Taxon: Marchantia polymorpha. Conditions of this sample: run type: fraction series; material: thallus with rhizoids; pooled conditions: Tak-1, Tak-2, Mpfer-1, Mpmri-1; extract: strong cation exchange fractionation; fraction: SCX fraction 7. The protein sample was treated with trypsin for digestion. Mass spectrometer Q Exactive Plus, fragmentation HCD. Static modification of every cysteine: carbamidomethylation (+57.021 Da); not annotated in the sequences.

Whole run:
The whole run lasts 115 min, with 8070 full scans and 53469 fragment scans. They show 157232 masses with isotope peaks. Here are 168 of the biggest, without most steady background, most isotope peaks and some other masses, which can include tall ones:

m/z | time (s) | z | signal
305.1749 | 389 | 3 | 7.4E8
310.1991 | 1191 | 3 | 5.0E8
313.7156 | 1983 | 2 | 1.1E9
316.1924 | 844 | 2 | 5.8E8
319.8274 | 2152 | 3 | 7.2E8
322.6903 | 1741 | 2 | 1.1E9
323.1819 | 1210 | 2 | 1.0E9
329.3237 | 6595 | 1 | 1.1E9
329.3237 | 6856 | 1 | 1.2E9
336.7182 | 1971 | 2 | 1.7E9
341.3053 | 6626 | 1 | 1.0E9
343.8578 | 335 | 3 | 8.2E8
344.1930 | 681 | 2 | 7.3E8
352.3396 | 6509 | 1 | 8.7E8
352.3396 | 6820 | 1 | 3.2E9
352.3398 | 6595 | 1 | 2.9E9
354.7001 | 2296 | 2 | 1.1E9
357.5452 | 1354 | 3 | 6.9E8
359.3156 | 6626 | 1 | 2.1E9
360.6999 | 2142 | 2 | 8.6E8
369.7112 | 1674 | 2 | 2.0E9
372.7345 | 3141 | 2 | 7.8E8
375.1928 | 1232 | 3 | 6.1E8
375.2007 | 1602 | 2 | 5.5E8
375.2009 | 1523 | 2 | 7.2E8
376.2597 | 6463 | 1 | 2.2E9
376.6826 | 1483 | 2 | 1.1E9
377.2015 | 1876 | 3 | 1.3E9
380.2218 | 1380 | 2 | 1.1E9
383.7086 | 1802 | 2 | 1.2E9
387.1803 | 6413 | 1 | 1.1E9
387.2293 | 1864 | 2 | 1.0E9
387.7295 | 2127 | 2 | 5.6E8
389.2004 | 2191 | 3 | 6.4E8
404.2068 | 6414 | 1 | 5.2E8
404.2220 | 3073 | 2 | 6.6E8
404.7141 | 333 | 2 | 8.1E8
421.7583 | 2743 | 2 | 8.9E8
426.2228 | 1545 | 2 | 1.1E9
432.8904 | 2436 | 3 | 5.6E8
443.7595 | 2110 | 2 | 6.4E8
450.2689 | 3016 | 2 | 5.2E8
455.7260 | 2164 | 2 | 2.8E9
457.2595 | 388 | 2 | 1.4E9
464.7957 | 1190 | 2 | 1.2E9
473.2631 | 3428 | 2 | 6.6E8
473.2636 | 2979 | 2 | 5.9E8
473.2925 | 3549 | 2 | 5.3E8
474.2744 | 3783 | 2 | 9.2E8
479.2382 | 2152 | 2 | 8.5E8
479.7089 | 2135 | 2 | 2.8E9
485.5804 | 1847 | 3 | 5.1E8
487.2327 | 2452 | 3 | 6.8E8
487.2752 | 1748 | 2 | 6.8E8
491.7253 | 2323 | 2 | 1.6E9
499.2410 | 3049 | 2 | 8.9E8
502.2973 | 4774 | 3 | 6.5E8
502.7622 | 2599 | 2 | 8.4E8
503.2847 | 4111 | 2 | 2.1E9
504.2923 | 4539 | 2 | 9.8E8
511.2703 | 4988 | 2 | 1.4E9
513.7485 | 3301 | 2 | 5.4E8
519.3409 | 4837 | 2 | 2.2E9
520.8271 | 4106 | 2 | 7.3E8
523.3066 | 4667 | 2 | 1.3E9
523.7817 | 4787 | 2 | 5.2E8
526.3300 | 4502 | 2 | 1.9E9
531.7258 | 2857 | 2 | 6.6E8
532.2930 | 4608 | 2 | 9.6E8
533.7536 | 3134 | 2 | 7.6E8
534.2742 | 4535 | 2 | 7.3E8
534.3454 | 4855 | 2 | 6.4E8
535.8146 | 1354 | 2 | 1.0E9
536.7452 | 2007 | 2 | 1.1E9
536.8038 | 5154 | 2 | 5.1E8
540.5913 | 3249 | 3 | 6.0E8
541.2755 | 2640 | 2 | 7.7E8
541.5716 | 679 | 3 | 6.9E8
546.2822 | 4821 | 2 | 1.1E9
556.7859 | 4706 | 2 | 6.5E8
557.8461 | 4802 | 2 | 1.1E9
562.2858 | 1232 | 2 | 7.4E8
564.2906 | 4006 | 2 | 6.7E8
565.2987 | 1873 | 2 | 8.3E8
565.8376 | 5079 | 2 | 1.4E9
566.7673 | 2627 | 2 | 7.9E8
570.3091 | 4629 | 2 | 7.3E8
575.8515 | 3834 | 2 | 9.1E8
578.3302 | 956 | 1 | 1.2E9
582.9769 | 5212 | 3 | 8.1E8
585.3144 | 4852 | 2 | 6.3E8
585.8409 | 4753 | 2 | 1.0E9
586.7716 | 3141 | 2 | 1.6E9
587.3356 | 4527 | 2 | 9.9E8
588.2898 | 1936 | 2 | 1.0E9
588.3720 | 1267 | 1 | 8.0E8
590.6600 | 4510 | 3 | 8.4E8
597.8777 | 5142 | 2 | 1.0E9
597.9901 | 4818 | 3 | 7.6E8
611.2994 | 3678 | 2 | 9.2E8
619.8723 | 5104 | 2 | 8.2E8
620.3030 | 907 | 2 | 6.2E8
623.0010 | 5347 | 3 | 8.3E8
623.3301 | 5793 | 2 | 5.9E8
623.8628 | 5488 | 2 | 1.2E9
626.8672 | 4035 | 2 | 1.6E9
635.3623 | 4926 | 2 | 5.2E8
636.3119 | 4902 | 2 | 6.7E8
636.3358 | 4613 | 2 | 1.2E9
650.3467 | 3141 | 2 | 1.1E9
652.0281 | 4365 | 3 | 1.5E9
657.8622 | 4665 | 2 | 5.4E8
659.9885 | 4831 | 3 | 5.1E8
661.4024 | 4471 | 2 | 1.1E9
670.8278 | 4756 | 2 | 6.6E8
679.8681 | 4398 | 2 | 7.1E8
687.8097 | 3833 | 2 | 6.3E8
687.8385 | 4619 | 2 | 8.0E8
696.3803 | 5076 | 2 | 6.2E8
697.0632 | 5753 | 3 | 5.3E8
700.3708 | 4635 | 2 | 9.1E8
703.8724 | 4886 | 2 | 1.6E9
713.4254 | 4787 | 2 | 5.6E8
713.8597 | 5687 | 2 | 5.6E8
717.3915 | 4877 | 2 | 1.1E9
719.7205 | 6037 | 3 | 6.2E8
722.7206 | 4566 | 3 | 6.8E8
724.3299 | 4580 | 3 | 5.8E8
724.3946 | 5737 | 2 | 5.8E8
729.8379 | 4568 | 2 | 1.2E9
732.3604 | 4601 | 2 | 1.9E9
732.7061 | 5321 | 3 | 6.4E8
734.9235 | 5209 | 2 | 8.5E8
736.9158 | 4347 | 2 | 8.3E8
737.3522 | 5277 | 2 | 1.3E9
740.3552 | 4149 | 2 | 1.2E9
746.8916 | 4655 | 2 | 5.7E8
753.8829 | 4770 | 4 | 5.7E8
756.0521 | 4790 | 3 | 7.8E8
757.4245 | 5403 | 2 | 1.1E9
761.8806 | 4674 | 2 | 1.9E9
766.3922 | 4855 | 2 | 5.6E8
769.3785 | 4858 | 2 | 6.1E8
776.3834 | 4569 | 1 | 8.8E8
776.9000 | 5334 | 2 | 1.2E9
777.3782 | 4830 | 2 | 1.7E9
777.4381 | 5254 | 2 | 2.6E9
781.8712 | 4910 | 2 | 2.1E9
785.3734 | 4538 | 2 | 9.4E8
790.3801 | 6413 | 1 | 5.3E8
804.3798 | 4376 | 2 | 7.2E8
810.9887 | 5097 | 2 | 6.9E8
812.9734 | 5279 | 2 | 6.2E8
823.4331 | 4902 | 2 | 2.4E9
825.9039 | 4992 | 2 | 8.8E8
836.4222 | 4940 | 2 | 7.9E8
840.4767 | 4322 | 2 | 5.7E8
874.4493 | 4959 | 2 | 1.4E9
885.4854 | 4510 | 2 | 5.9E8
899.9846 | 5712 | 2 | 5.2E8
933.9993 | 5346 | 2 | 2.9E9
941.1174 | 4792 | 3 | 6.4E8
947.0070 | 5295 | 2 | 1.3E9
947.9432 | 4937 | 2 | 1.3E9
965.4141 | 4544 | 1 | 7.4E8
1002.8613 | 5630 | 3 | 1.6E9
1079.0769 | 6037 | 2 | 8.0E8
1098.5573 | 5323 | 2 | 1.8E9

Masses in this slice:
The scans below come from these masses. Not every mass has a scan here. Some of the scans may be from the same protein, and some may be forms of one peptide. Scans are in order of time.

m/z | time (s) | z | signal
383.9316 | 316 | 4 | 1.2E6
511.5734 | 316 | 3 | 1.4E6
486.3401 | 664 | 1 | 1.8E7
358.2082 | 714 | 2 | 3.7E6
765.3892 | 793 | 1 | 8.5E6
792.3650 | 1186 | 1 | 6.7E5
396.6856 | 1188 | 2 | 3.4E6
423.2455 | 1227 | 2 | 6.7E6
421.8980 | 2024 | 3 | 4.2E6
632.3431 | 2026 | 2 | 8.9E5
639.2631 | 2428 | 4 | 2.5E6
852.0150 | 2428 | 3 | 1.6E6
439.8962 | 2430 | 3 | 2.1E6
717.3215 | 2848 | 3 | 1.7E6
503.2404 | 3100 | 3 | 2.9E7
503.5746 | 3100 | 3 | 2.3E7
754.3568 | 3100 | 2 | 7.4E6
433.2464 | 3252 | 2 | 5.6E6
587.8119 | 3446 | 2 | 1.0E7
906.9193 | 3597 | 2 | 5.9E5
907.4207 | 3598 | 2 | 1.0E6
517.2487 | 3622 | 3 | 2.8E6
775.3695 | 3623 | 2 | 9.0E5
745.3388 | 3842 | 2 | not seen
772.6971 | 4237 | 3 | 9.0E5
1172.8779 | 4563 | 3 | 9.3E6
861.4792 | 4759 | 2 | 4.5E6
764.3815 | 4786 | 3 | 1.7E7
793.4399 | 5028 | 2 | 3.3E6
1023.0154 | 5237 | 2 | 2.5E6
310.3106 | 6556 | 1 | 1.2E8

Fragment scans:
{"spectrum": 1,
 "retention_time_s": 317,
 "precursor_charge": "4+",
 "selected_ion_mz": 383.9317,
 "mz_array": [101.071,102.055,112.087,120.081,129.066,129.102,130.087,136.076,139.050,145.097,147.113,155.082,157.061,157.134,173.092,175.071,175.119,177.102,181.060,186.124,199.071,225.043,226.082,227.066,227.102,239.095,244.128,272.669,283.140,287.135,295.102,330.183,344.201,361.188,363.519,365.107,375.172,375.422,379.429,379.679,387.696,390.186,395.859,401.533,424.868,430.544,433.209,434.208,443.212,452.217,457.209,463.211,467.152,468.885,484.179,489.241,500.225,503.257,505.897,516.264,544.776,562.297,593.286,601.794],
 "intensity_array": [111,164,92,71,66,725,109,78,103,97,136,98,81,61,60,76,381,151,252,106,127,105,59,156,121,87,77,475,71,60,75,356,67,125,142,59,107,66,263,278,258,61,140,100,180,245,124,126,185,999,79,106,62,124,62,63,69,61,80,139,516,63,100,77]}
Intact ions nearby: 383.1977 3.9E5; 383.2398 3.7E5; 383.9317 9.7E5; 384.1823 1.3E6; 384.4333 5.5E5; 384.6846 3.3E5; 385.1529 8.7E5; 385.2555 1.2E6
Sequence: QDSNGKEDDNVRR 99%
Source protein: Zinc finger CCCH domain-containing protein 19 (Mp_4g08690, A0AAF6B7U4)
Peak labels: 175.119 = y1, 272.669 = y4^2, 330.183 = y5^2, 387.696 = y6^2, 452.217 = y7^2, 516.264 = y8^2, 544.776 = y9^2, 363.519 = y9^3, 601.794 = y10^2, 401.533 = y10^3, 430.544 = y11^3, 468.885 = y12^3, 443.212 = y7-H2O^2, 593.286 = y10-NH3^2, 226.082 = b2-H2O, 227.066 = b2-NH3, 484.179 = b5-H2O, 101.071 = a1, 379.429 = parent-H2O^4, 379.679 = parent-NH3^4, 186.124 = internal GK, 102.055 = imm(E), 112.087 = imm(R-NH3)

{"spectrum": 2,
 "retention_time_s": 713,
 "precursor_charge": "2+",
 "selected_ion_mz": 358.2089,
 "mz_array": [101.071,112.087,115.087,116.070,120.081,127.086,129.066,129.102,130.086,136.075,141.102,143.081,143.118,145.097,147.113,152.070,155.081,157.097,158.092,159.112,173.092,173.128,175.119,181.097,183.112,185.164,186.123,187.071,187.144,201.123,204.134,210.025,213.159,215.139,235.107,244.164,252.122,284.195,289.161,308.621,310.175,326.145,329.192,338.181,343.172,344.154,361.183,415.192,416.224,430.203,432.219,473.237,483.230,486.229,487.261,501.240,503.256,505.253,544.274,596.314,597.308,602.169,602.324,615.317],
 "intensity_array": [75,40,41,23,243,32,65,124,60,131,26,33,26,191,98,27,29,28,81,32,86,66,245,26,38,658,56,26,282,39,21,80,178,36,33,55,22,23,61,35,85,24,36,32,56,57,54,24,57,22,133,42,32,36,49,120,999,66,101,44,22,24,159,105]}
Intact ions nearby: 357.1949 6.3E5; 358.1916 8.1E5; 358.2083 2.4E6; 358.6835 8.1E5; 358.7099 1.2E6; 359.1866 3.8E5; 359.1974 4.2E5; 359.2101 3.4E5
Sequence: LVAAGER 80%
Peak labels: 175.119 = y1, 361.183 = y3, 432.219 = y4, 503.256 = y5, 602.324 = y6, 213.159 = b2, 284.195 = b3, 158.092 = y1-NH3, 343.172 = y3-H2O, 344.154 = y3-NH3, 415.192 = y4-NH3, 486.229 = y5-NH3, 185.164 = a2, 101.071 = internal AG-CO, 115.087 = internal AA-CO, 129.066 = internal AG, 143.081 = internal AA, 187.071 = internal GE, 112.087 = imm(R-NH3)

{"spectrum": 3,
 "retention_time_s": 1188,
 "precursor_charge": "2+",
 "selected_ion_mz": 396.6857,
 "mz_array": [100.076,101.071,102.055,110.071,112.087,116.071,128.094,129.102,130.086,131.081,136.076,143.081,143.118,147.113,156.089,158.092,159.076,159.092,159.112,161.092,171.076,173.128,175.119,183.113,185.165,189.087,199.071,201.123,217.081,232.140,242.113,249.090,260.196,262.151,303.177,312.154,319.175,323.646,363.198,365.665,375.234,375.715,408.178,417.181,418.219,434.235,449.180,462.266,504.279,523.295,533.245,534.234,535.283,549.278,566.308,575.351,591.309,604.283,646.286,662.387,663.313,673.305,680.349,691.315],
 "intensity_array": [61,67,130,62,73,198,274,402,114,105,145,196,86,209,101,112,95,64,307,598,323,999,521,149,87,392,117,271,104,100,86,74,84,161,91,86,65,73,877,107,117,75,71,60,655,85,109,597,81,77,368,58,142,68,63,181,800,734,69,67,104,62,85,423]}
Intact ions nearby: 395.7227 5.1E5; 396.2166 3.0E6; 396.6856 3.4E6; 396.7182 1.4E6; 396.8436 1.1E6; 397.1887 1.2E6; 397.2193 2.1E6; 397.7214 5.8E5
Sequence: TSADGWR 90%
Source protein: Zinc finger CCCH domain-containing protein 19 (Mp_4g08690, A0AAF6B7U4)
Peak labels: 175.119 = y1, 418.219 = y3, 533.245 = y4, 604.283 = y5, 691.315 = y6, 189.087 = b2, 158.092 = y1-NH3, 673.305 = y6-H2O, 171.076 = b2-H2O, 242.113 = b3-H2O, 161.092 = a2, 112.087 = imm(R-NH3), 159.092 = imm(W)

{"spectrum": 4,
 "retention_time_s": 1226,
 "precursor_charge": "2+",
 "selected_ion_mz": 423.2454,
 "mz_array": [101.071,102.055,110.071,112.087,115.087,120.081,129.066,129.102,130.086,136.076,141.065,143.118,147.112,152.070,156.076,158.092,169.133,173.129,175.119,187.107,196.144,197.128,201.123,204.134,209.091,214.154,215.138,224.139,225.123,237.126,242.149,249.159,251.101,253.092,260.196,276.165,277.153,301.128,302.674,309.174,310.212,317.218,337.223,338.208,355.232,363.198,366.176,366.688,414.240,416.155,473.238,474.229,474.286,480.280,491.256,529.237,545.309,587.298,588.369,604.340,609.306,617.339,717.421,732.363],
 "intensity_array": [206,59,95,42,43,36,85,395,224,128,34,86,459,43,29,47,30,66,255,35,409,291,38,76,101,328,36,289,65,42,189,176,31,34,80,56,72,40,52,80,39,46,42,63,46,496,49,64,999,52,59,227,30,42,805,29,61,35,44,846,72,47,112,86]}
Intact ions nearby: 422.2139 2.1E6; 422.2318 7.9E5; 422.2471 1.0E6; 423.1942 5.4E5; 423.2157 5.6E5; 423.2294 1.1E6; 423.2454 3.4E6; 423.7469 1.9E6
Sequence: QLIQSTR 99%
Source protein: Nitronate monooxygenase domain-containing protein (AXG93_1130s1050, A0A176VHL1)
Peak labels: 175.119 = y1, 276.165 = y2, 363.198 = y3, 491.256 = y4, 604.340 = y5, 302.674 = y5^2, 717.421 = y6, 242.149 = b2, 355.232 = b3, 158.092 = y1-NH3, 474.229 = y4-NH3, 237.126 = y4-H2O^2, 224.139 = b2-H2O, 225.123 = b2-NH3, 337.223 = b3-H2O, 338.208 = b3-NH3, 101.071 = a1, 214.154 = a2, 414.240 = parent-H2O^2, 112.087 = imm(R-NH3)
Likely interfering peptide: VEHYGLK [z=2] - 147.112 = y1, 260.196 = y2, 317.218 = y3, 366.176 = b3, 480.280 = y4, 529.237 = b4, 617.339 = y5

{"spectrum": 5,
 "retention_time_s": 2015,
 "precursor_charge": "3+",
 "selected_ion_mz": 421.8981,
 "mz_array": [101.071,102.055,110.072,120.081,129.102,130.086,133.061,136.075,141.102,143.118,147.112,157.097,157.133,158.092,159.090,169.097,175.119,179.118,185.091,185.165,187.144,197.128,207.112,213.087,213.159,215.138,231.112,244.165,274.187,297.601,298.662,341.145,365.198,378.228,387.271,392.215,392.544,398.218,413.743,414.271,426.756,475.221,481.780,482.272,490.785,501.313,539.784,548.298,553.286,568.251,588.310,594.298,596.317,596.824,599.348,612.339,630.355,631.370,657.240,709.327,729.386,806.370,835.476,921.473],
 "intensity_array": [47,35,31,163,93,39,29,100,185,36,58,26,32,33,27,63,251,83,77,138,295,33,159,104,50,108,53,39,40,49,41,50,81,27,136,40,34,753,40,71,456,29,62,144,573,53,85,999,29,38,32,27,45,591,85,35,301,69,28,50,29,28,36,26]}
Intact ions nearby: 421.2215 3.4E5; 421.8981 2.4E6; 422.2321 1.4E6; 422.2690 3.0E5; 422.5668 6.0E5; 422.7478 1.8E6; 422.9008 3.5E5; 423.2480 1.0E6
Sequence: APDQPRPDIVR 99%
Source protein: Nitronate monooxygenase domain-containing protein (AXG93_1130s1050, A0A176VHL1)
Peak labels: 175.119 = y1, 274.187 = y2, 387.271 = y3, 599.348 = y5, 378.228 = y6^2, 426.756 = y7^2, 490.785 = y8^2, 548.298 = y9^2, 596.824 = y10^2, 398.218 = y10^3, 169.097 = b2, 158.092 = y1-NH3, 835.476 = y7-NH3, 481.780 = y8-H2O^2, 482.272 = y8-NH3^2, 539.784 = y9-NH3^2, 588.310 = y10-NH3^2, 141.102 = a2, 185.091 = internal PD-CO, 185.165 = internal IV-CO, 213.087 = internal PD, 213.159 = internal IV, 341.145 = internal PDQ, 594.298 = internal PDQPR, 101.071 = imm(Q)

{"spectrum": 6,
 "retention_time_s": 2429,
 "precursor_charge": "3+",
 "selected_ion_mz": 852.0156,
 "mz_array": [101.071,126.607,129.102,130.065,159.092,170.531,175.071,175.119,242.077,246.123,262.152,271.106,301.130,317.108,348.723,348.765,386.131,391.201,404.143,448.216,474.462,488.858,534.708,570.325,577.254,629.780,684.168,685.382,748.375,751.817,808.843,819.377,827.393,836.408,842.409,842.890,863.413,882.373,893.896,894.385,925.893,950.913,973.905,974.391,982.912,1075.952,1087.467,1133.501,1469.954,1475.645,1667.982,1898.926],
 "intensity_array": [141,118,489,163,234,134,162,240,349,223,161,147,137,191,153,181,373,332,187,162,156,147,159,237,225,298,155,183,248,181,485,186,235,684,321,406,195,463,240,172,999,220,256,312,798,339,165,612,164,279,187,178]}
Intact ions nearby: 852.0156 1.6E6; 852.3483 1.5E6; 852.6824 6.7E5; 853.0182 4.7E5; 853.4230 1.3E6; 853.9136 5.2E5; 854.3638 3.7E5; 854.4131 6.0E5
Sequence: DSGGSWNSFNEDSGGGHDNSRPM(+15.99)K 90%
Source protein: Zinc finger CCCH domain-containing protein 19 (Mp_4g08690, A0AAF6B7U4)
Peak labels: 391.201 = y3, 748.375 = y6, 863.413 = y7, 629.780 = y12^2, 751.817 = y14^2, 808.843 = y15^2, 882.373 = y16^2, 925.893 = y17^2, 982.912 = y18^2, 1075.952 = y19^2, 317.108 = b4, 404.143 = b5, 129.102 = y1-H2O, 577.254 = y11-H2O^2, 893.896 = y17-CH4SO^2, 950.913 = y18-CH4SO^2, 973.905 = y18-H2O^2, 974.391 = y18-NH3^2, 242.077 = b3-H2O, 386.131 = b5-H2O, 175.071 = a2, 301.130 = internal WN, 159.092 = imm(W)

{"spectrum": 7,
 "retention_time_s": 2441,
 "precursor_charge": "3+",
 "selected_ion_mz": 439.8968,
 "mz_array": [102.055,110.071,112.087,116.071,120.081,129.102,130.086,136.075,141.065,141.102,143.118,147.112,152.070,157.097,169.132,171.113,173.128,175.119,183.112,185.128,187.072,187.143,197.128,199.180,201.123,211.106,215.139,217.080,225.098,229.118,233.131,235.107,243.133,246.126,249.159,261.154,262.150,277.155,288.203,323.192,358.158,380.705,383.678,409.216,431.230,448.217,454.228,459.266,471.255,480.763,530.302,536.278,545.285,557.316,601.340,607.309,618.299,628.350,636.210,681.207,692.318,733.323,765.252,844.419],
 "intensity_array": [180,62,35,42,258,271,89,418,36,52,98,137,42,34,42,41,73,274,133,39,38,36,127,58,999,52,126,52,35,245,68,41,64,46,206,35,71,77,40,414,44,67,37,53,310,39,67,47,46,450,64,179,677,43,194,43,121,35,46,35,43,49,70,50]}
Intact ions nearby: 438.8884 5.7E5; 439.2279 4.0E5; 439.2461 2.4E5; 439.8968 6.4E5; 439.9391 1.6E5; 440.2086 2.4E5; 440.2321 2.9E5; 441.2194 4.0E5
Sequence: DLEVTDASGVRR 99%
Source protein: Uncharacterized protein (AXG93_3856s1250, A0A176VXW9)
Peak labels: 175.119 = y1, 323.192 = y6^2, 380.705 = y7^2, 431.230 = y8^2, 480.763 = y9^2, 545.285 = y10^2, 229.118 = b2, 358.158 = b3, 557.316 = y5-NH3, 628.350 = y6-NH3, 844.419 = y8-NH3, 536.278 = y10-H2O^2, 211.106 = b2-H2O, 201.123 = a2, 129.102 = internal GV-CO, 157.097 = internal GV, 187.072 = internal DA, 215.139 = internal LE-CO, 217.080 = internal TD, 243.133 = internal LE, 102.055 = imm(E), 112.087 = imm(R-NH3)

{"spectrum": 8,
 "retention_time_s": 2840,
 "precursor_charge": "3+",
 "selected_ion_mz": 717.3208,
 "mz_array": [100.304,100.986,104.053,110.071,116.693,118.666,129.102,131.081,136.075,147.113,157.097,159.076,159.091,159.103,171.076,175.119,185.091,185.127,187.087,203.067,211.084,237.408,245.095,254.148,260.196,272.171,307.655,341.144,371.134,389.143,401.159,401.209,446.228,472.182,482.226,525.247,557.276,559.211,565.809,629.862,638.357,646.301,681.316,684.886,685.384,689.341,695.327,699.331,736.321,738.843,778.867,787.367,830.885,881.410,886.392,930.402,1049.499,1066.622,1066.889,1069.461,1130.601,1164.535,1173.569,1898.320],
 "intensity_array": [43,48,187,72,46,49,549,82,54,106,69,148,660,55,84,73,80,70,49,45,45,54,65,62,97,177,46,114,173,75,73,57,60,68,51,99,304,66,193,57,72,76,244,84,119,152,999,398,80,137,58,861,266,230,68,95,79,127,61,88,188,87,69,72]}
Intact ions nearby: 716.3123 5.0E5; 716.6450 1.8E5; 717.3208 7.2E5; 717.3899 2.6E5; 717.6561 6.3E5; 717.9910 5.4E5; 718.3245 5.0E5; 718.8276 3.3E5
Sequence: DSWTSPSPGADGGYSKPGGGGGR 99%
Source protein: Zinc finger CCCH domain-containing protein 19 (Mp_4g08690, A0AAF6B7U4)
Peak labels: 175.119 = y1, 557.276 = y7, 1049.499 = y12, 1164.535 = y13, 695.327 = y16^2, 738.843 = y17^2, 787.367 = y18^2, 830.885 = y19^2, 881.410 = y20^2, 203.067 = b2, 389.143 = b3, 778.867 = y18-NH3^2, 371.134 = b3-H2O, 472.182 = b4-H2O, 559.211 = b5-H2O, 157.097 = internal SP-CO, 185.091 = internal SP, 341.144 = internal PGAD, 136.075 = imm(Y), 159.091 = imm(W)

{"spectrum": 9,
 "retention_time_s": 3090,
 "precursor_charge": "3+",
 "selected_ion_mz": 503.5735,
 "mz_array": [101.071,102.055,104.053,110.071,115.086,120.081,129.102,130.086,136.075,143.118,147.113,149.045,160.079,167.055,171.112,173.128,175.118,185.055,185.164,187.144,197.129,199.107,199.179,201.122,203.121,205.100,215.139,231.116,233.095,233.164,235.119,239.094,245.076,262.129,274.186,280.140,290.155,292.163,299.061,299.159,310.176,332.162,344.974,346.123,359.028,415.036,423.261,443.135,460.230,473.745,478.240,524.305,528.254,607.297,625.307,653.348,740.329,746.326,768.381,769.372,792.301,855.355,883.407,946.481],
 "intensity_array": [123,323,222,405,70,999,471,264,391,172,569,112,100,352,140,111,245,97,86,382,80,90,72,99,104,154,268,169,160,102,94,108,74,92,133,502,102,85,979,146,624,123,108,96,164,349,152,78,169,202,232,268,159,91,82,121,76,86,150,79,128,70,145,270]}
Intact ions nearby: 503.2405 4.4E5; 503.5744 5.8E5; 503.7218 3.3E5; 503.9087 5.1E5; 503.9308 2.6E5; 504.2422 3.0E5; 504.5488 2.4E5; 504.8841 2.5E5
Sequence: AAHPTFDDETIYK selected as M+1 99%
Source protein: Uncharacterized protein (AXG93_3856s1250, A0A176VXW9)
Peak labels: 147.113 = y1, 310.176 = y2, 423.261 = y3, 524.305 = y4, 653.348 = y5, 768.381 = y6, 883.407 = y7, 280.140 = b3, 478.240 = b5, 625.307 = b6, 740.329 = b7, 855.355 = b8, 129.102 = y1-H2O, 130.086 = y1-NH3, 292.163 = y2-H2O, 262.129 = b3-H2O, 460.230 = b5-H2O, 607.297 = b6-H2O, 115.086 = a2, 171.112 = internal PT-CO, 187.144 = internal TI-CO, 197.129 = internal TI-H2O, 199.107 = internal PT, 215.139 = internal TI, 235.119 = internal HP, 245.076 = internal DE, 346.123 = internal DET, 102.055 = imm(E), 110.071 = imm(H), 120.081 = imm(F), 136.075 = imm(Y)

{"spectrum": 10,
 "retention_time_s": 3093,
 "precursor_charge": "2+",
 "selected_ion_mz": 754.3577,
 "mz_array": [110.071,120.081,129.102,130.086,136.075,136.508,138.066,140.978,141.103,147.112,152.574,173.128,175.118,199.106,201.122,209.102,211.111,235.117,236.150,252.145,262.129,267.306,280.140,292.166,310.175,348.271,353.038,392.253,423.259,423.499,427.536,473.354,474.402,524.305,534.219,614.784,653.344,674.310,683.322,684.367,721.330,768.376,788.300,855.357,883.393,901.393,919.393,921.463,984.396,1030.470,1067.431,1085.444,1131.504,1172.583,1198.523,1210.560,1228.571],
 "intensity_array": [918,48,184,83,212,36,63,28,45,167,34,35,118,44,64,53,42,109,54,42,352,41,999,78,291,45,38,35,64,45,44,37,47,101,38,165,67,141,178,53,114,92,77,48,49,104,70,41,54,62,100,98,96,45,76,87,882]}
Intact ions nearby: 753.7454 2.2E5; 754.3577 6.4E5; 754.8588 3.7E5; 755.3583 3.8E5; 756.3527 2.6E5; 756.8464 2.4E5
Sequence: AAHPTFDDETIYK 99%
Source protein: Uncharacterized protein (AXG93_3856s1250, A0A176VXW9)
Peak labels: 147.112 = y1, 310.175 = y2, 423.259 = y3, 524.305 = y4, 653.344 = y5, 768.376 = y6, 883.393 = y7, 1030.470 = y8, 1131.504 = y9, 1228.571 = y10, 614.784 = y10^2, 683.322 = y11^2, 280.140 = b3, 855.357 = b8, 984.396 = b9, 1085.444 = b10, 1198.523 = b11, 129.102 = y1-H2O, 130.086 = y1-NH3, 292.166 = y2-H2O, 1210.560 = y10-H2O, 674.310 = y11-H2O^2, 262.129 = b3-H2O, 1067.431 = b10-H2O, 534.219 = b10-H2O^2, 252.145 = a3, 199.106 = internal PT, 209.102 = internal AH, 235.117 = internal HP, 110.071 = imm(H), 120.081 = imm(F), 136.075 = imm(Y)

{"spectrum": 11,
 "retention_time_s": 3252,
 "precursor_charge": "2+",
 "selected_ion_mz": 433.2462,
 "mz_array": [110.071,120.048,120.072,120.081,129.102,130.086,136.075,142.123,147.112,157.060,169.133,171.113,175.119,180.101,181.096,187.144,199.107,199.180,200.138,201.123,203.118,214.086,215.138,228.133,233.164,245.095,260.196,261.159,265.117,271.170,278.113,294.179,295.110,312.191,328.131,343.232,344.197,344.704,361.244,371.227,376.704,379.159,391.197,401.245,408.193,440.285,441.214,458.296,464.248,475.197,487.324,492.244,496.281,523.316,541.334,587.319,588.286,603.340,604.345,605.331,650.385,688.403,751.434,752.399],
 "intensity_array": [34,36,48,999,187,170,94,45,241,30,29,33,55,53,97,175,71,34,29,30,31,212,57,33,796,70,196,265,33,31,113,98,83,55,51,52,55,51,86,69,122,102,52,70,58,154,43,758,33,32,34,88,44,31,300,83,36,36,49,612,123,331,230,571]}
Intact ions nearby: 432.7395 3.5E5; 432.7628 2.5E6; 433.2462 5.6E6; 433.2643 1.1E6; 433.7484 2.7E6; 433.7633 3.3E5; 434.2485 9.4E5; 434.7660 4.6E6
Sequence: LFM(+15.99)PTIK 99%
Source protein: Uncharacterized protein (AXG93_3856s1250, A0A176VXW9)
Peak labels: 147.112 = y1, 260.196 = y2, 361.244 = y3, 458.296 = y4, 605.331 = y5, 752.399 = y6, 376.704 = y6^2, 261.159 = b2, 408.193 = b3, 129.102 = y1-H2O, 130.086 = y1-NH3, 343.232 = y3-H2O, 440.285 = y4-H2O, 541.334 = y5-CH4SO, 587.319 = y5-H2O, 688.403 = y6-CH4SO, 344.704 = y6-CH4SO^2, 344.197 = b3-CH4SO, 588.286 = b5-H2O, 233.164 = a2, 401.245 = parent-CH4SO^2, 171.113 = internal PT-CO, 181.096 = internal PT-H2O, 199.107 = internal PT, 245.095 = internal M(+15.99)P, 294.179 = internal PTI-H2O, 295.110 = internal FM(+15.99), 312.191 = internal PTI, 120.081 = imm(F)
Likely interfering peptide: ITYNIIK [z=2] - 215.138 = b2, 487.324 = y4, 492.244 = b4, 650.385 = y5, 751.434 = y6

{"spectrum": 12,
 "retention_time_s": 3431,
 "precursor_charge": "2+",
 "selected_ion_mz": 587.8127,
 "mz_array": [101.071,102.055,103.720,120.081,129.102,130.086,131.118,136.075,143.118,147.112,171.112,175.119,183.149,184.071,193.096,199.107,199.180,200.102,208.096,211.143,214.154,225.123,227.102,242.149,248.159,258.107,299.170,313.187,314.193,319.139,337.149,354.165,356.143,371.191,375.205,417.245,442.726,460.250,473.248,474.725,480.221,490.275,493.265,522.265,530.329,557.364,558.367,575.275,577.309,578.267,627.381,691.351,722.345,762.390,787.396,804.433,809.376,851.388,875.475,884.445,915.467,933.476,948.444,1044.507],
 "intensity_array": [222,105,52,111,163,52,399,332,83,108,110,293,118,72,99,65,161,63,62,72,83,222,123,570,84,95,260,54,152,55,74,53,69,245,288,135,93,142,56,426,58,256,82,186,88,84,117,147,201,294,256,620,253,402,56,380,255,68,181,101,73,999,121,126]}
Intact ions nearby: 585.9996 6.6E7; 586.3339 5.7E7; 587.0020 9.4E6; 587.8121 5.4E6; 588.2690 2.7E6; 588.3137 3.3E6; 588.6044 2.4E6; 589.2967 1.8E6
Sequence: LQELNSPAFR 99%
Source protein: Zinc finger CCCH domain-containing protein 19 (Mp_4g08690, A0AAF6B7U4)
Peak labels: 175.119 = y1, 490.275 = y4, 577.309 = y5, 691.351 = y6, 804.433 = y7, 933.476 = y8, 242.149 = b2, 371.191 = b3, 473.248 = y4-NH3, 915.467 = y8-H2O, 1044.507 = y9-NH3, 522.265 = y9-H2O^2, 225.123 = b2-NH3, 354.165 = b3-NH3, 214.154 = a2, 101.071 = imm(Q), 102.055 = imm(E), 120.081 = imm(F)

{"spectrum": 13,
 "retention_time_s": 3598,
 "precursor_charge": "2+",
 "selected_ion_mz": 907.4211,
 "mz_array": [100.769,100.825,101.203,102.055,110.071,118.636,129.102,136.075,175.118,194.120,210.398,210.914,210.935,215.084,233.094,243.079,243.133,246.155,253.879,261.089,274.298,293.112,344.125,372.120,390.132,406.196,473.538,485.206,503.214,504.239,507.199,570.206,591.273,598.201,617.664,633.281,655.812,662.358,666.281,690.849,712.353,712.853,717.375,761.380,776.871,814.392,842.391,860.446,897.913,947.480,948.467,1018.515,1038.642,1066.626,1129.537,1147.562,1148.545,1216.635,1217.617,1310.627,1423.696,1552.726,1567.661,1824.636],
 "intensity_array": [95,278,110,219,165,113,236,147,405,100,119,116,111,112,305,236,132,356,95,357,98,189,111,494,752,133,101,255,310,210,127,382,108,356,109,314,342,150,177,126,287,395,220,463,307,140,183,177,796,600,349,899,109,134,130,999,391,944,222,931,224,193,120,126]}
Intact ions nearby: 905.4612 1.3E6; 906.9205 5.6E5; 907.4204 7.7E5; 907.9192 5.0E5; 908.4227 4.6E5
Sequence: EMELYEASVKEEEAR selected as M+1 99%
Source protein: Zinc finger CCCH domain-containing protein 19 (Mp_4g08690, A0AAF6B7U4)
Peak labels: 175.118 = y1, 246.155 = y2, 504.239 = y4, 633.281 = y5, 761.380 = y6, 860.446 = y7, 947.480 = y8, 1018.515 = y9, 1147.562 = y10, 1310.627 = y11, 655.812 = y11^2, 1423.696 = y12, 712.353 = y12^2, 1552.726 = y13, 776.871 = y13^2, 842.391 = y14^2, 261.089 = b2, 390.132 = b3, 503.214 = b4, 666.281 = b5, 1567.661 = b13, 1129.537 = y10-H2O, 243.079 = b2-H2O, 372.120 = b3-H2O, 485.206 = b4-H2O, 102.055 = a1, 233.094 = a2, 897.913 = parent-H2O^2, 243.133 = internal EL, 293.112 = internal YE, 406.196 = internal ELY, 136.075 = imm(Y), 712.853 = y12^2 13C

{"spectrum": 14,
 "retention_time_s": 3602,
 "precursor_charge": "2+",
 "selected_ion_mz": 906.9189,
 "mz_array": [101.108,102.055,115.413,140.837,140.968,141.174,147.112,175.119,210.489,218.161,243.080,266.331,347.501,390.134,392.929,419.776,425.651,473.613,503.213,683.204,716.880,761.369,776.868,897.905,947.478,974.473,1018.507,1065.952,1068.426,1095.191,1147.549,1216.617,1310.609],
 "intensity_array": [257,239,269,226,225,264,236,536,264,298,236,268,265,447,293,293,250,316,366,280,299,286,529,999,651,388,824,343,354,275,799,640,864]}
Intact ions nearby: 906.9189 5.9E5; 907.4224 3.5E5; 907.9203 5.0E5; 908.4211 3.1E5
Sequence: EMELYEASVKEEEAR 99%
Source protein: Zinc finger CCCH domain-containing protein 19 (Mp_4g08690, A0AAF6B7U4)
Peak labels: 175.119 = y1, 761.369 = y6, 947.478 = y8, 1018.507 = y9, 1147.549 = y10, 1310.609 = y11, 776.868 = y13^2, 390.134 = b3, 503.213 = b4, 243.080 = b2-H2O, 102.055 = a1, 897.905 = parent-H2O^2, 101.108 = imm(K)

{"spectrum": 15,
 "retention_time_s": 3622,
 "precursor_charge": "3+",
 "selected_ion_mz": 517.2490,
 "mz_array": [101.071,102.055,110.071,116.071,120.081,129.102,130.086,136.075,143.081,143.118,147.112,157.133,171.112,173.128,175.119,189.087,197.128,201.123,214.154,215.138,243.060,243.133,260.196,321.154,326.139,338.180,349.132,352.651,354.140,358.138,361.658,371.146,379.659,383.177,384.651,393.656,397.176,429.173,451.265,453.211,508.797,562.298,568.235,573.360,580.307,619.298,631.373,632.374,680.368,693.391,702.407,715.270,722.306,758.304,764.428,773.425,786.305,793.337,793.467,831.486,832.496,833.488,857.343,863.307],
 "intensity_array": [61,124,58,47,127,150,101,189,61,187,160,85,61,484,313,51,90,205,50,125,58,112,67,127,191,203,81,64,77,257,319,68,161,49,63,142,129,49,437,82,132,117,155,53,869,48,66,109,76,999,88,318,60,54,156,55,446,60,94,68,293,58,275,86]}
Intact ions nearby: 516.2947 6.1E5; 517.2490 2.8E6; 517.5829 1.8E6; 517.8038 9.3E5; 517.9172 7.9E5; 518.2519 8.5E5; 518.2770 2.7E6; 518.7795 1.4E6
Sequence: TDHVDM(+15.99)AALEIYR 99%
Source protein: Uncharacterized protein (AXG93_3856s1250, A0A176VXW9)
Peak labels: 175.119 = y1, 338.180 = y2, 451.265 = y3, 580.307 = y4, 693.391 = y5, 764.428 = y6, 354.140 = b3, 453.211 = b4, 568.235 = b5, 715.270 = b6, 358.138 = b6^2, 786.305 = b7, 393.656 = b7^2, 857.343 = b8, 429.173 = b8^2, 321.154 = y2-NH3, 562.298 = y4-H2O, 349.132 = b6-H2O^2, 722.306 = b7-CH4SO, 384.651 = b7-H2O^2, 189.087 = a2, 143.081 = internal AA, 215.138 = internal LE-CO, 243.133 = internal LE, 102.055 = imm(E), 110.071 = imm(H), 136.075 = imm(Y)

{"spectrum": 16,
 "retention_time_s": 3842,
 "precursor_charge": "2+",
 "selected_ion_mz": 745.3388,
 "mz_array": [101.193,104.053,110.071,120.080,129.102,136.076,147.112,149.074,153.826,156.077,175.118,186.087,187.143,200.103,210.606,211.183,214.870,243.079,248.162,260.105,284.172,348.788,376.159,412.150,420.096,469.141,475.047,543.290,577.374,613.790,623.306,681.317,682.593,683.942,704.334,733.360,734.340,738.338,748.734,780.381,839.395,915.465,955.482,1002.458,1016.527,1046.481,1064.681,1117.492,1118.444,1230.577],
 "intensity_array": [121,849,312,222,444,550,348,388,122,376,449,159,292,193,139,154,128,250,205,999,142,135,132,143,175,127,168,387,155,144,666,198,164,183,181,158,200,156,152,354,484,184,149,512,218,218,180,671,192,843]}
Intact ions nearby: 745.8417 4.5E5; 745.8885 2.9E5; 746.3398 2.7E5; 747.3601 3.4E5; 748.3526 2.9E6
Sequence: MQLDYTNSSQFR 90%
Source protein: Fe2OG dioxygenase domain-containing protein (Mp_1g27270, A0AAF6AUT7)
Peak labels: 175.118 = y1, 839.395 = y7, 1002.458 = y8, 1117.492 = y9, 1230.577 = y10, 260.105 = b2, 243.079 = b2-NH3, 104.053 = imm(M), 120.080 = imm(F), 136.076 = imm(Y)

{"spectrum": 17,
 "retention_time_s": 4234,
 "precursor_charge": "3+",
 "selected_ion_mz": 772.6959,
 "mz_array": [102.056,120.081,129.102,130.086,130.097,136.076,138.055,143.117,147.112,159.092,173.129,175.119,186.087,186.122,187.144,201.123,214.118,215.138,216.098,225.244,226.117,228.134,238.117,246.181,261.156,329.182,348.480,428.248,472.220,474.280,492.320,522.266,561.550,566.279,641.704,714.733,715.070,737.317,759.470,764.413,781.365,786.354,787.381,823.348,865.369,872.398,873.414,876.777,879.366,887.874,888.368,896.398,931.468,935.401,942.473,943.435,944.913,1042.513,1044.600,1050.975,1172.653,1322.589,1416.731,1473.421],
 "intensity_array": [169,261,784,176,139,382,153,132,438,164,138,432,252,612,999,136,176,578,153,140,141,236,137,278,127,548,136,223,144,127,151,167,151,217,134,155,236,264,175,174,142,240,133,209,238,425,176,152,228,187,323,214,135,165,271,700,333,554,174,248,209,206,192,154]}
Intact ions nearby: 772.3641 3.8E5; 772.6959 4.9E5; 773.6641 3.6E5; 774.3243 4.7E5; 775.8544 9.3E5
Sequence: TLNVLECDNDVVAGGSHCLNK selected as M+1 98%
Source protein: Fe2OG dioxygenase domain-containing protein (Mp_1g27270, A0AAF6AUT7)
Peak labels: 147.112 = y1, 261.156 = y2, 872.398 = y8, 943.435 = y9, 472.220 = y9^2, 1042.513 = y10, 823.348 = y15^2, 887.874 = y16^2, 1050.975 = y19^2, 215.138 = b2, 329.182 = b3, 428.248 = b4, 129.102 = y1-H2O, 130.086 = y1-NH3, 879.366 = y16-NH3^2, 935.401 = y17-H2O^2, 187.144 = a2, 186.087 = internal AGG, 228.134 = internal VAG, 102.056 = imm(E), 888.368 = y16^2 13C

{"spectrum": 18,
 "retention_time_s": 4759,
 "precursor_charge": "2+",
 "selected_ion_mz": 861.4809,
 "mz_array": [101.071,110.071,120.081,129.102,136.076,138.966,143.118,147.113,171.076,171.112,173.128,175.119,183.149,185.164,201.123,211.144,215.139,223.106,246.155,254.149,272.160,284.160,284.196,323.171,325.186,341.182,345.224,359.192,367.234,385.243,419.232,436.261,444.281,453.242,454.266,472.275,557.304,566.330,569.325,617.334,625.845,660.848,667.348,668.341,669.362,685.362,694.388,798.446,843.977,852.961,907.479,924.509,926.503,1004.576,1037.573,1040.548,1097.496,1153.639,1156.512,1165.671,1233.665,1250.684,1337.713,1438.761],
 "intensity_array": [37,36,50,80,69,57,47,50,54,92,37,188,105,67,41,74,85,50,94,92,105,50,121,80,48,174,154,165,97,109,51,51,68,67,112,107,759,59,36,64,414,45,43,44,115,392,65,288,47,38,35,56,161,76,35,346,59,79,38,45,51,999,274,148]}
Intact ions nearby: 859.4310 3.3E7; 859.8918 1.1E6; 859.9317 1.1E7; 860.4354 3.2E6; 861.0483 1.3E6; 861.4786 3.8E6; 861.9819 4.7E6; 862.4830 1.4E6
Sequence: IGITSPINQIQPDVAR 99%
Source protein: Zinc finger CCCH domain-containing protein 19 (Mp_4g08690, A0AAF6B7U4)
Peak labels: 175.119 = y1, 246.155 = y2, 345.224 = y3, 557.304 = y5, 685.362 = y6, 798.446 = y7, 926.503 = y8, 1040.548 = y9, 1153.639 = y10, 1250.684 = y11, 625.845 = y11^2, 1337.713 = y12, 669.362 = y12^2, 1438.761 = y13, 171.112 = b2, 284.196 = b3, 385.243 = b4, 472.275 = b5, 569.325 = b6, 924.509 = b9, 667.348 = y6-H2O, 668.341 = y6-NH3, 1233.665 = y11-NH3, 617.334 = y11-NH3^2, 660.848 = y12-NH3^2, 367.234 = b4-H2O, 454.266 = b5-H2O, 907.479 = b9-NH3, 143.118 = a2, 444.281 = a5, 852.961 = parent-NH3^2, 183.149 = internal PI-CO, 211.144 = internal PI, 215.139 = internal IT, 254.149 = internal GIT-H2O, 272.160 = internal GIT, 325.186 = internal PIN, 359.192 = internal GITS, 453.242 = internal PINQ, 566.330 = internal PINQI, 694.388 = internal PINQIQ, 101.071 = imm(Q)

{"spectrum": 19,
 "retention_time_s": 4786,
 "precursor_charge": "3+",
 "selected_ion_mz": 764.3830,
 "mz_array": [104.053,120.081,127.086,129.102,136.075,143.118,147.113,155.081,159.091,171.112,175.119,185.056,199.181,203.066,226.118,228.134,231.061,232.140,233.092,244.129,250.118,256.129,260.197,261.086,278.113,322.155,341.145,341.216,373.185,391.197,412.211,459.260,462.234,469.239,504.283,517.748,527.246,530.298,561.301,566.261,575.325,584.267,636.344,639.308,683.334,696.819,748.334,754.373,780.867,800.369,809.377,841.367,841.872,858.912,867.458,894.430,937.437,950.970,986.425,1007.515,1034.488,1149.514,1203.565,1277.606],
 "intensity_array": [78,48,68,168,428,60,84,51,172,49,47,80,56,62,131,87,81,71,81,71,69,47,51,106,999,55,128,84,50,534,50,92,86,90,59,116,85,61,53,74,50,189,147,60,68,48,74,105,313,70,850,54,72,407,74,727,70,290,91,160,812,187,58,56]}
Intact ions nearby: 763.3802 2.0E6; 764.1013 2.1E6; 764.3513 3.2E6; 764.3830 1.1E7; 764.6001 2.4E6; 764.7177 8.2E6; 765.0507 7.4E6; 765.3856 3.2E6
Sequence: YNLIAVGPADKDPGDEGSFIGR 99%
Source protein: Uncharacterized protein (AXG93_3856s1250, A0A176VXW9)
Peak labels: 175.119 = y1, 232.140 = y2, 636.344 = y6, 937.437 = y9, 1034.488 = y10, 517.748 = y10^2, 1149.514 = y11, 1277.606 = y12, 639.308 = y12^2, 696.819 = y13^2, 780.867 = y15^2, 809.377 = y16^2, 858.912 = y17^2, 894.430 = y18^2, 950.970 = y19^2, 1007.515 = y20^2, 278.113 = b2, 391.197 = b3, 504.283 = b4, 566.261 = y11-H2O^2, 800.369 = y16-H2O^2, 261.086 = b2-NH3, 373.185 = b3-H2O, 250.118 = a2, 127.086 = internal GP-CO, 143.118 = internal AV-CO, 155.081 = internal GP, 171.112 = internal AV, 226.118 = internal GPA, 228.134 = internal NL, 244.129 = internal DK, 341.145 = internal GPAD, 341.216 = internal NLI, 527.246 = internal PADKD, 120.081 = imm(F), 136.075 = imm(Y)

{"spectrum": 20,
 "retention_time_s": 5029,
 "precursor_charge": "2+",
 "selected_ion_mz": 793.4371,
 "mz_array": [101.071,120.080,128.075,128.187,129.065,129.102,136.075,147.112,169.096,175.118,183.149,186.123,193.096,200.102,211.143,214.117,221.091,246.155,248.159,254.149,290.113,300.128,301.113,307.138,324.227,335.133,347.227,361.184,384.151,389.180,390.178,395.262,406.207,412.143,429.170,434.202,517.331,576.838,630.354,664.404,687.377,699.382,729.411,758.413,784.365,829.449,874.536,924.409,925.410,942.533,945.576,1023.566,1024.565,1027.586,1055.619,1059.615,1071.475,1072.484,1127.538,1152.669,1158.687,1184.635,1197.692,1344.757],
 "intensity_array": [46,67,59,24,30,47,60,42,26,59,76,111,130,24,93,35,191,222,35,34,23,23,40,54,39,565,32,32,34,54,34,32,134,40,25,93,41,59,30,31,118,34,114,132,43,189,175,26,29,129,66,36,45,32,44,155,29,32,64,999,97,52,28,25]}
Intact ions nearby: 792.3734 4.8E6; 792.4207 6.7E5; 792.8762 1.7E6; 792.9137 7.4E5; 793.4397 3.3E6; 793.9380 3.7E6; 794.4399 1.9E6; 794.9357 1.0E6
Sequence: GYNVPIIAAGGIVDAR 99%
Source protein: Nitronate monooxygenase domain-containing protein (AXG93_1130s1050, A0A176VHL1)
Peak labels: 175.118 = y1, 246.155 = y2, 361.184 = y3, 630.354 = y6, 687.377 = y7, 758.413 = y8, 829.449 = y9, 942.533 = y10, 1055.619 = y11, 1152.669 = y12, 576.838 = y12^2, 221.091 = b2, 335.133 = b3, 434.202 = b4, 193.096 = a2, 307.138 = a3, 406.207 = a4, 101.071 = internal AG-CO, 129.065 = internal AG, 183.149 = internal PI-CO, 186.123 = internal NV-CO, 200.102 = internal AAG, 211.143 = internal PI, 214.117 = internal NV, 324.227 = internal PII, 395.262 = internal PIIA, 136.075 = imm(Y)

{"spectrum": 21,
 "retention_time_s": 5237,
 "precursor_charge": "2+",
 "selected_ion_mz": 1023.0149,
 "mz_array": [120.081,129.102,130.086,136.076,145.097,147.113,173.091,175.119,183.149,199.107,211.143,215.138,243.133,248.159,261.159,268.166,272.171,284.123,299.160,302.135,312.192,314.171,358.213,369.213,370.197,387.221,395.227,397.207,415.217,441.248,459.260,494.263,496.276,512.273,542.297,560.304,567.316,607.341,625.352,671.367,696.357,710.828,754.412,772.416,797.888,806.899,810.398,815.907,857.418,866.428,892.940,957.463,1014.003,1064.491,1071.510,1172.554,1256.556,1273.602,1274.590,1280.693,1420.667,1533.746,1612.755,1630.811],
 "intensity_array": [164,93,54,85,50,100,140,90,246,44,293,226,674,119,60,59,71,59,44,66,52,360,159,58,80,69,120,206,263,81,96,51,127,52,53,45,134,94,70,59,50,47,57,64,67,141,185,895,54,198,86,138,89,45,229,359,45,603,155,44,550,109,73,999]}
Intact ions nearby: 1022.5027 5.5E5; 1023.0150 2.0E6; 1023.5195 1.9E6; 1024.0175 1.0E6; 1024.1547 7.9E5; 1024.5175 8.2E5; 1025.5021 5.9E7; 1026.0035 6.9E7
Sequence: LEATPLFTTNFNEATFTK 99%
Source protein: Uncharacterized protein (AXG93_3856s1250, A0A176VXW9)
Peak labels: 147.113 = y1, 248.159 = y2, 395.227 = y3, 496.276 = y4, 567.316 = y5, 696.357 = y6, 810.398 = y7, 957.463 = y8, 1071.510 = y9, 1172.554 = y10, 1273.602 = y11, 1420.667 = y12, 710.828 = y12^2, 1533.746 = y13, 1630.811 = y14, 815.907 = y14^2, 866.428 = y15^2, 243.133 = b2, 314.171 = b3, 415.217 = b4, 512.273 = b5, 625.352 = b6, 772.416 = b7, 129.102 = y1-H2O, 130.086 = y1-NH3, 1256.556 = y11-NH3, 806.899 = y14-H2O^2, 857.418 = y15-H2O^2, 892.940 = y16-H2O^2, 397.207 = b4-H2O, 494.263 = b5-H2O, 607.341 = b6-H2O, 754.412 = b7-H2O, 215.138 = a2, 387.221 = a4, 1014.003 = parent-H2O^2, 145.097 = internal AT-CO, 173.091 = internal AT, 183.149 = internal PL-CO, 199.107 = internal TP, 211.143 = internal PL, 261.159 = internal LF, 284.123 = internal EAT-H2O, 302.135 = internal EAT, 312.192 = internal TPL, 358.213 = internal PLF, 459.260 = internal TPLF, 560.304 = internal PLFTT, 120.081 = imm(F)

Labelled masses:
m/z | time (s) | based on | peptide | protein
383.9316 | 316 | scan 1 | QDSNGKEDDNVRR | Zinc finger CCCH domain-containing protein 19 (A0AAF6B7U4)
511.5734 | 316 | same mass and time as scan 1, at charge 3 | QDSNGKEDDNVRR | Zinc finger CCCH domain-containing protein 19 (A0AAF6B7U4)
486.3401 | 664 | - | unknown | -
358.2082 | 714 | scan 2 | LVAAGER (uncertain) | -
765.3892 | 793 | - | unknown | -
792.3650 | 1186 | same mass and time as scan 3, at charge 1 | TSADGWR | Zinc finger CCCH domain-containing protein 19 (A0AAF6B7U4)
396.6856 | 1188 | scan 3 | TSADGWR | Zinc finger CCCH domain-containing protein 19 (A0AAF6B7U4)
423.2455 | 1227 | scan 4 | QLIQSTR | Nitronate monooxygenase domain-containing protein (A0A176VHL1)
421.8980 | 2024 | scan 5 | APDQPRPDIVR | Nitronate monooxygenase domain-containing protein (A0A176VHL1)
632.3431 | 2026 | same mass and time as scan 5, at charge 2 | APDQPRPDIVR | Nitronate monooxygenase domain-containing protein (A0A176VHL1)
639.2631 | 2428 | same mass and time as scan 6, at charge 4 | DSGGSWNSFNEDSGGGHDNSRPM(+15.99)K | Zinc finger CCCH domain-containing protein 19 (A0AAF6B7U4)
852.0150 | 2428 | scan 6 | DSGGSWNSFNEDSGGGHDNSRPM(+15.99)K | Zinc finger CCCH domain-containing protein 19 (A0AAF6B7U4)
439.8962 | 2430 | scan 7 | DLEVTDASGVRR | Uncharacterized protein (A0A176VXW9)
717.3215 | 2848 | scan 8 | DSWTSPSPGADGGYSKPGGGGGR | Zinc finger CCCH domain-containing protein 19 (A0AAF6B7U4)
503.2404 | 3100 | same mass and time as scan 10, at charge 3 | AAHPTFDDETIYK | Uncharacterized protein (A0A176VXW9)
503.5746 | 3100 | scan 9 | AAHPTFDDETIYK selected as M+1 | Uncharacterized protein (A0A176VXW9)
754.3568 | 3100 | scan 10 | AAHPTFDDETIYK | Uncharacterized protein (A0A176VXW9)
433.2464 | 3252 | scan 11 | LFM(+15.99)PTIK | Uncharacterized protein (A0A176VXW9)
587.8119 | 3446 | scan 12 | LQELNSPAFR | Zinc finger CCCH domain-containing protein 19 (A0AAF6B7U4)
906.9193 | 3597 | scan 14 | EMELYEASVKEEEAR | Zinc finger CCCH domain-containing protein 19 (A0AAF6B7U4)
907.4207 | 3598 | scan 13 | EMELYEASVKEEEAR selected as M+1 | Zinc finger CCCH domain-containing protein 19 (A0AAF6B7U4)
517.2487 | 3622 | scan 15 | TDHVDM(+15.99)AALEIYR | Uncharacterized protein (A0A176VXW9)
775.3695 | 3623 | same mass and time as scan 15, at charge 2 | TDHVDM(+15.99)AALEIYR | Uncharacterized protein (A0A176VXW9)
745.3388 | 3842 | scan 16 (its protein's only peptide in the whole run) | MQLDYTNSSQFR | Fe2OG dioxygenase domain-containing protein (A0AAF6AUT7) (rests on one peptide)
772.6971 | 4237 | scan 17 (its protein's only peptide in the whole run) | TLNVLECDNDVVAGGSHCLNK selected as M+1 | Fe2OG dioxygenase domain-containing protein (A0AAF6AUT7) (rests on one peptide)
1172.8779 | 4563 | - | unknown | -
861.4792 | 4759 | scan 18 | IGITSPINQIQPDVAR | Zinc finger CCCH domain-containing protein 19 (A0AAF6B7U4)
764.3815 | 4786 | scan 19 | YNLIAVGPADKDPGDEGSFIGR | Uncharacterized protein (A0A176VXW9)
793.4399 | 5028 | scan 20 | GYNVPIIAAGGIVDAR | Nitronate monooxygenase domain-containing protein (A0A176VHL1)
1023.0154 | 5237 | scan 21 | LEATPLFTTNFNEATFTK | Uncharacterized protein (A0A176VXW9)
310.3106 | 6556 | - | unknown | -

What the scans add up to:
- Scans 1, 3, 6, 8, 12, 13, 14 and 18: 7 peptides of Zinc finger CCCH domain-containing protein 19 (Mp_4g08690, A0AAF6B7U4). These scans cover residues 253-265, 273-288, 436-450, 1069-1078, 1416-1422, 1532-1554 and 1567-1590 of its 1620 residues.
- Scans 4, 5 and 20: 3 peptides of Nitronate monooxygenase domain-containing protein (AXG93_1130s1050, A0A176VHL1). These scans cover residues 146-163 and 268-283 of its 418 residues.
- Scans 7, 9, 10, 11, 15, 19 and 21: 6 peptides of Uncharacterized protein (AXG93_3856s1250, A0A176VXW9). These scans cover residues 190-211, 420-432, 590-614, 630-636 and 695-712 of its 766 residues.
- Scans 16 and 17: 2 peptides of Fe2OG dioxygenase domain-containing protein (Mp_1g27270, A0AAF6AUT7). These scans cover residues 168-179 and 397-417 of its 475 residues.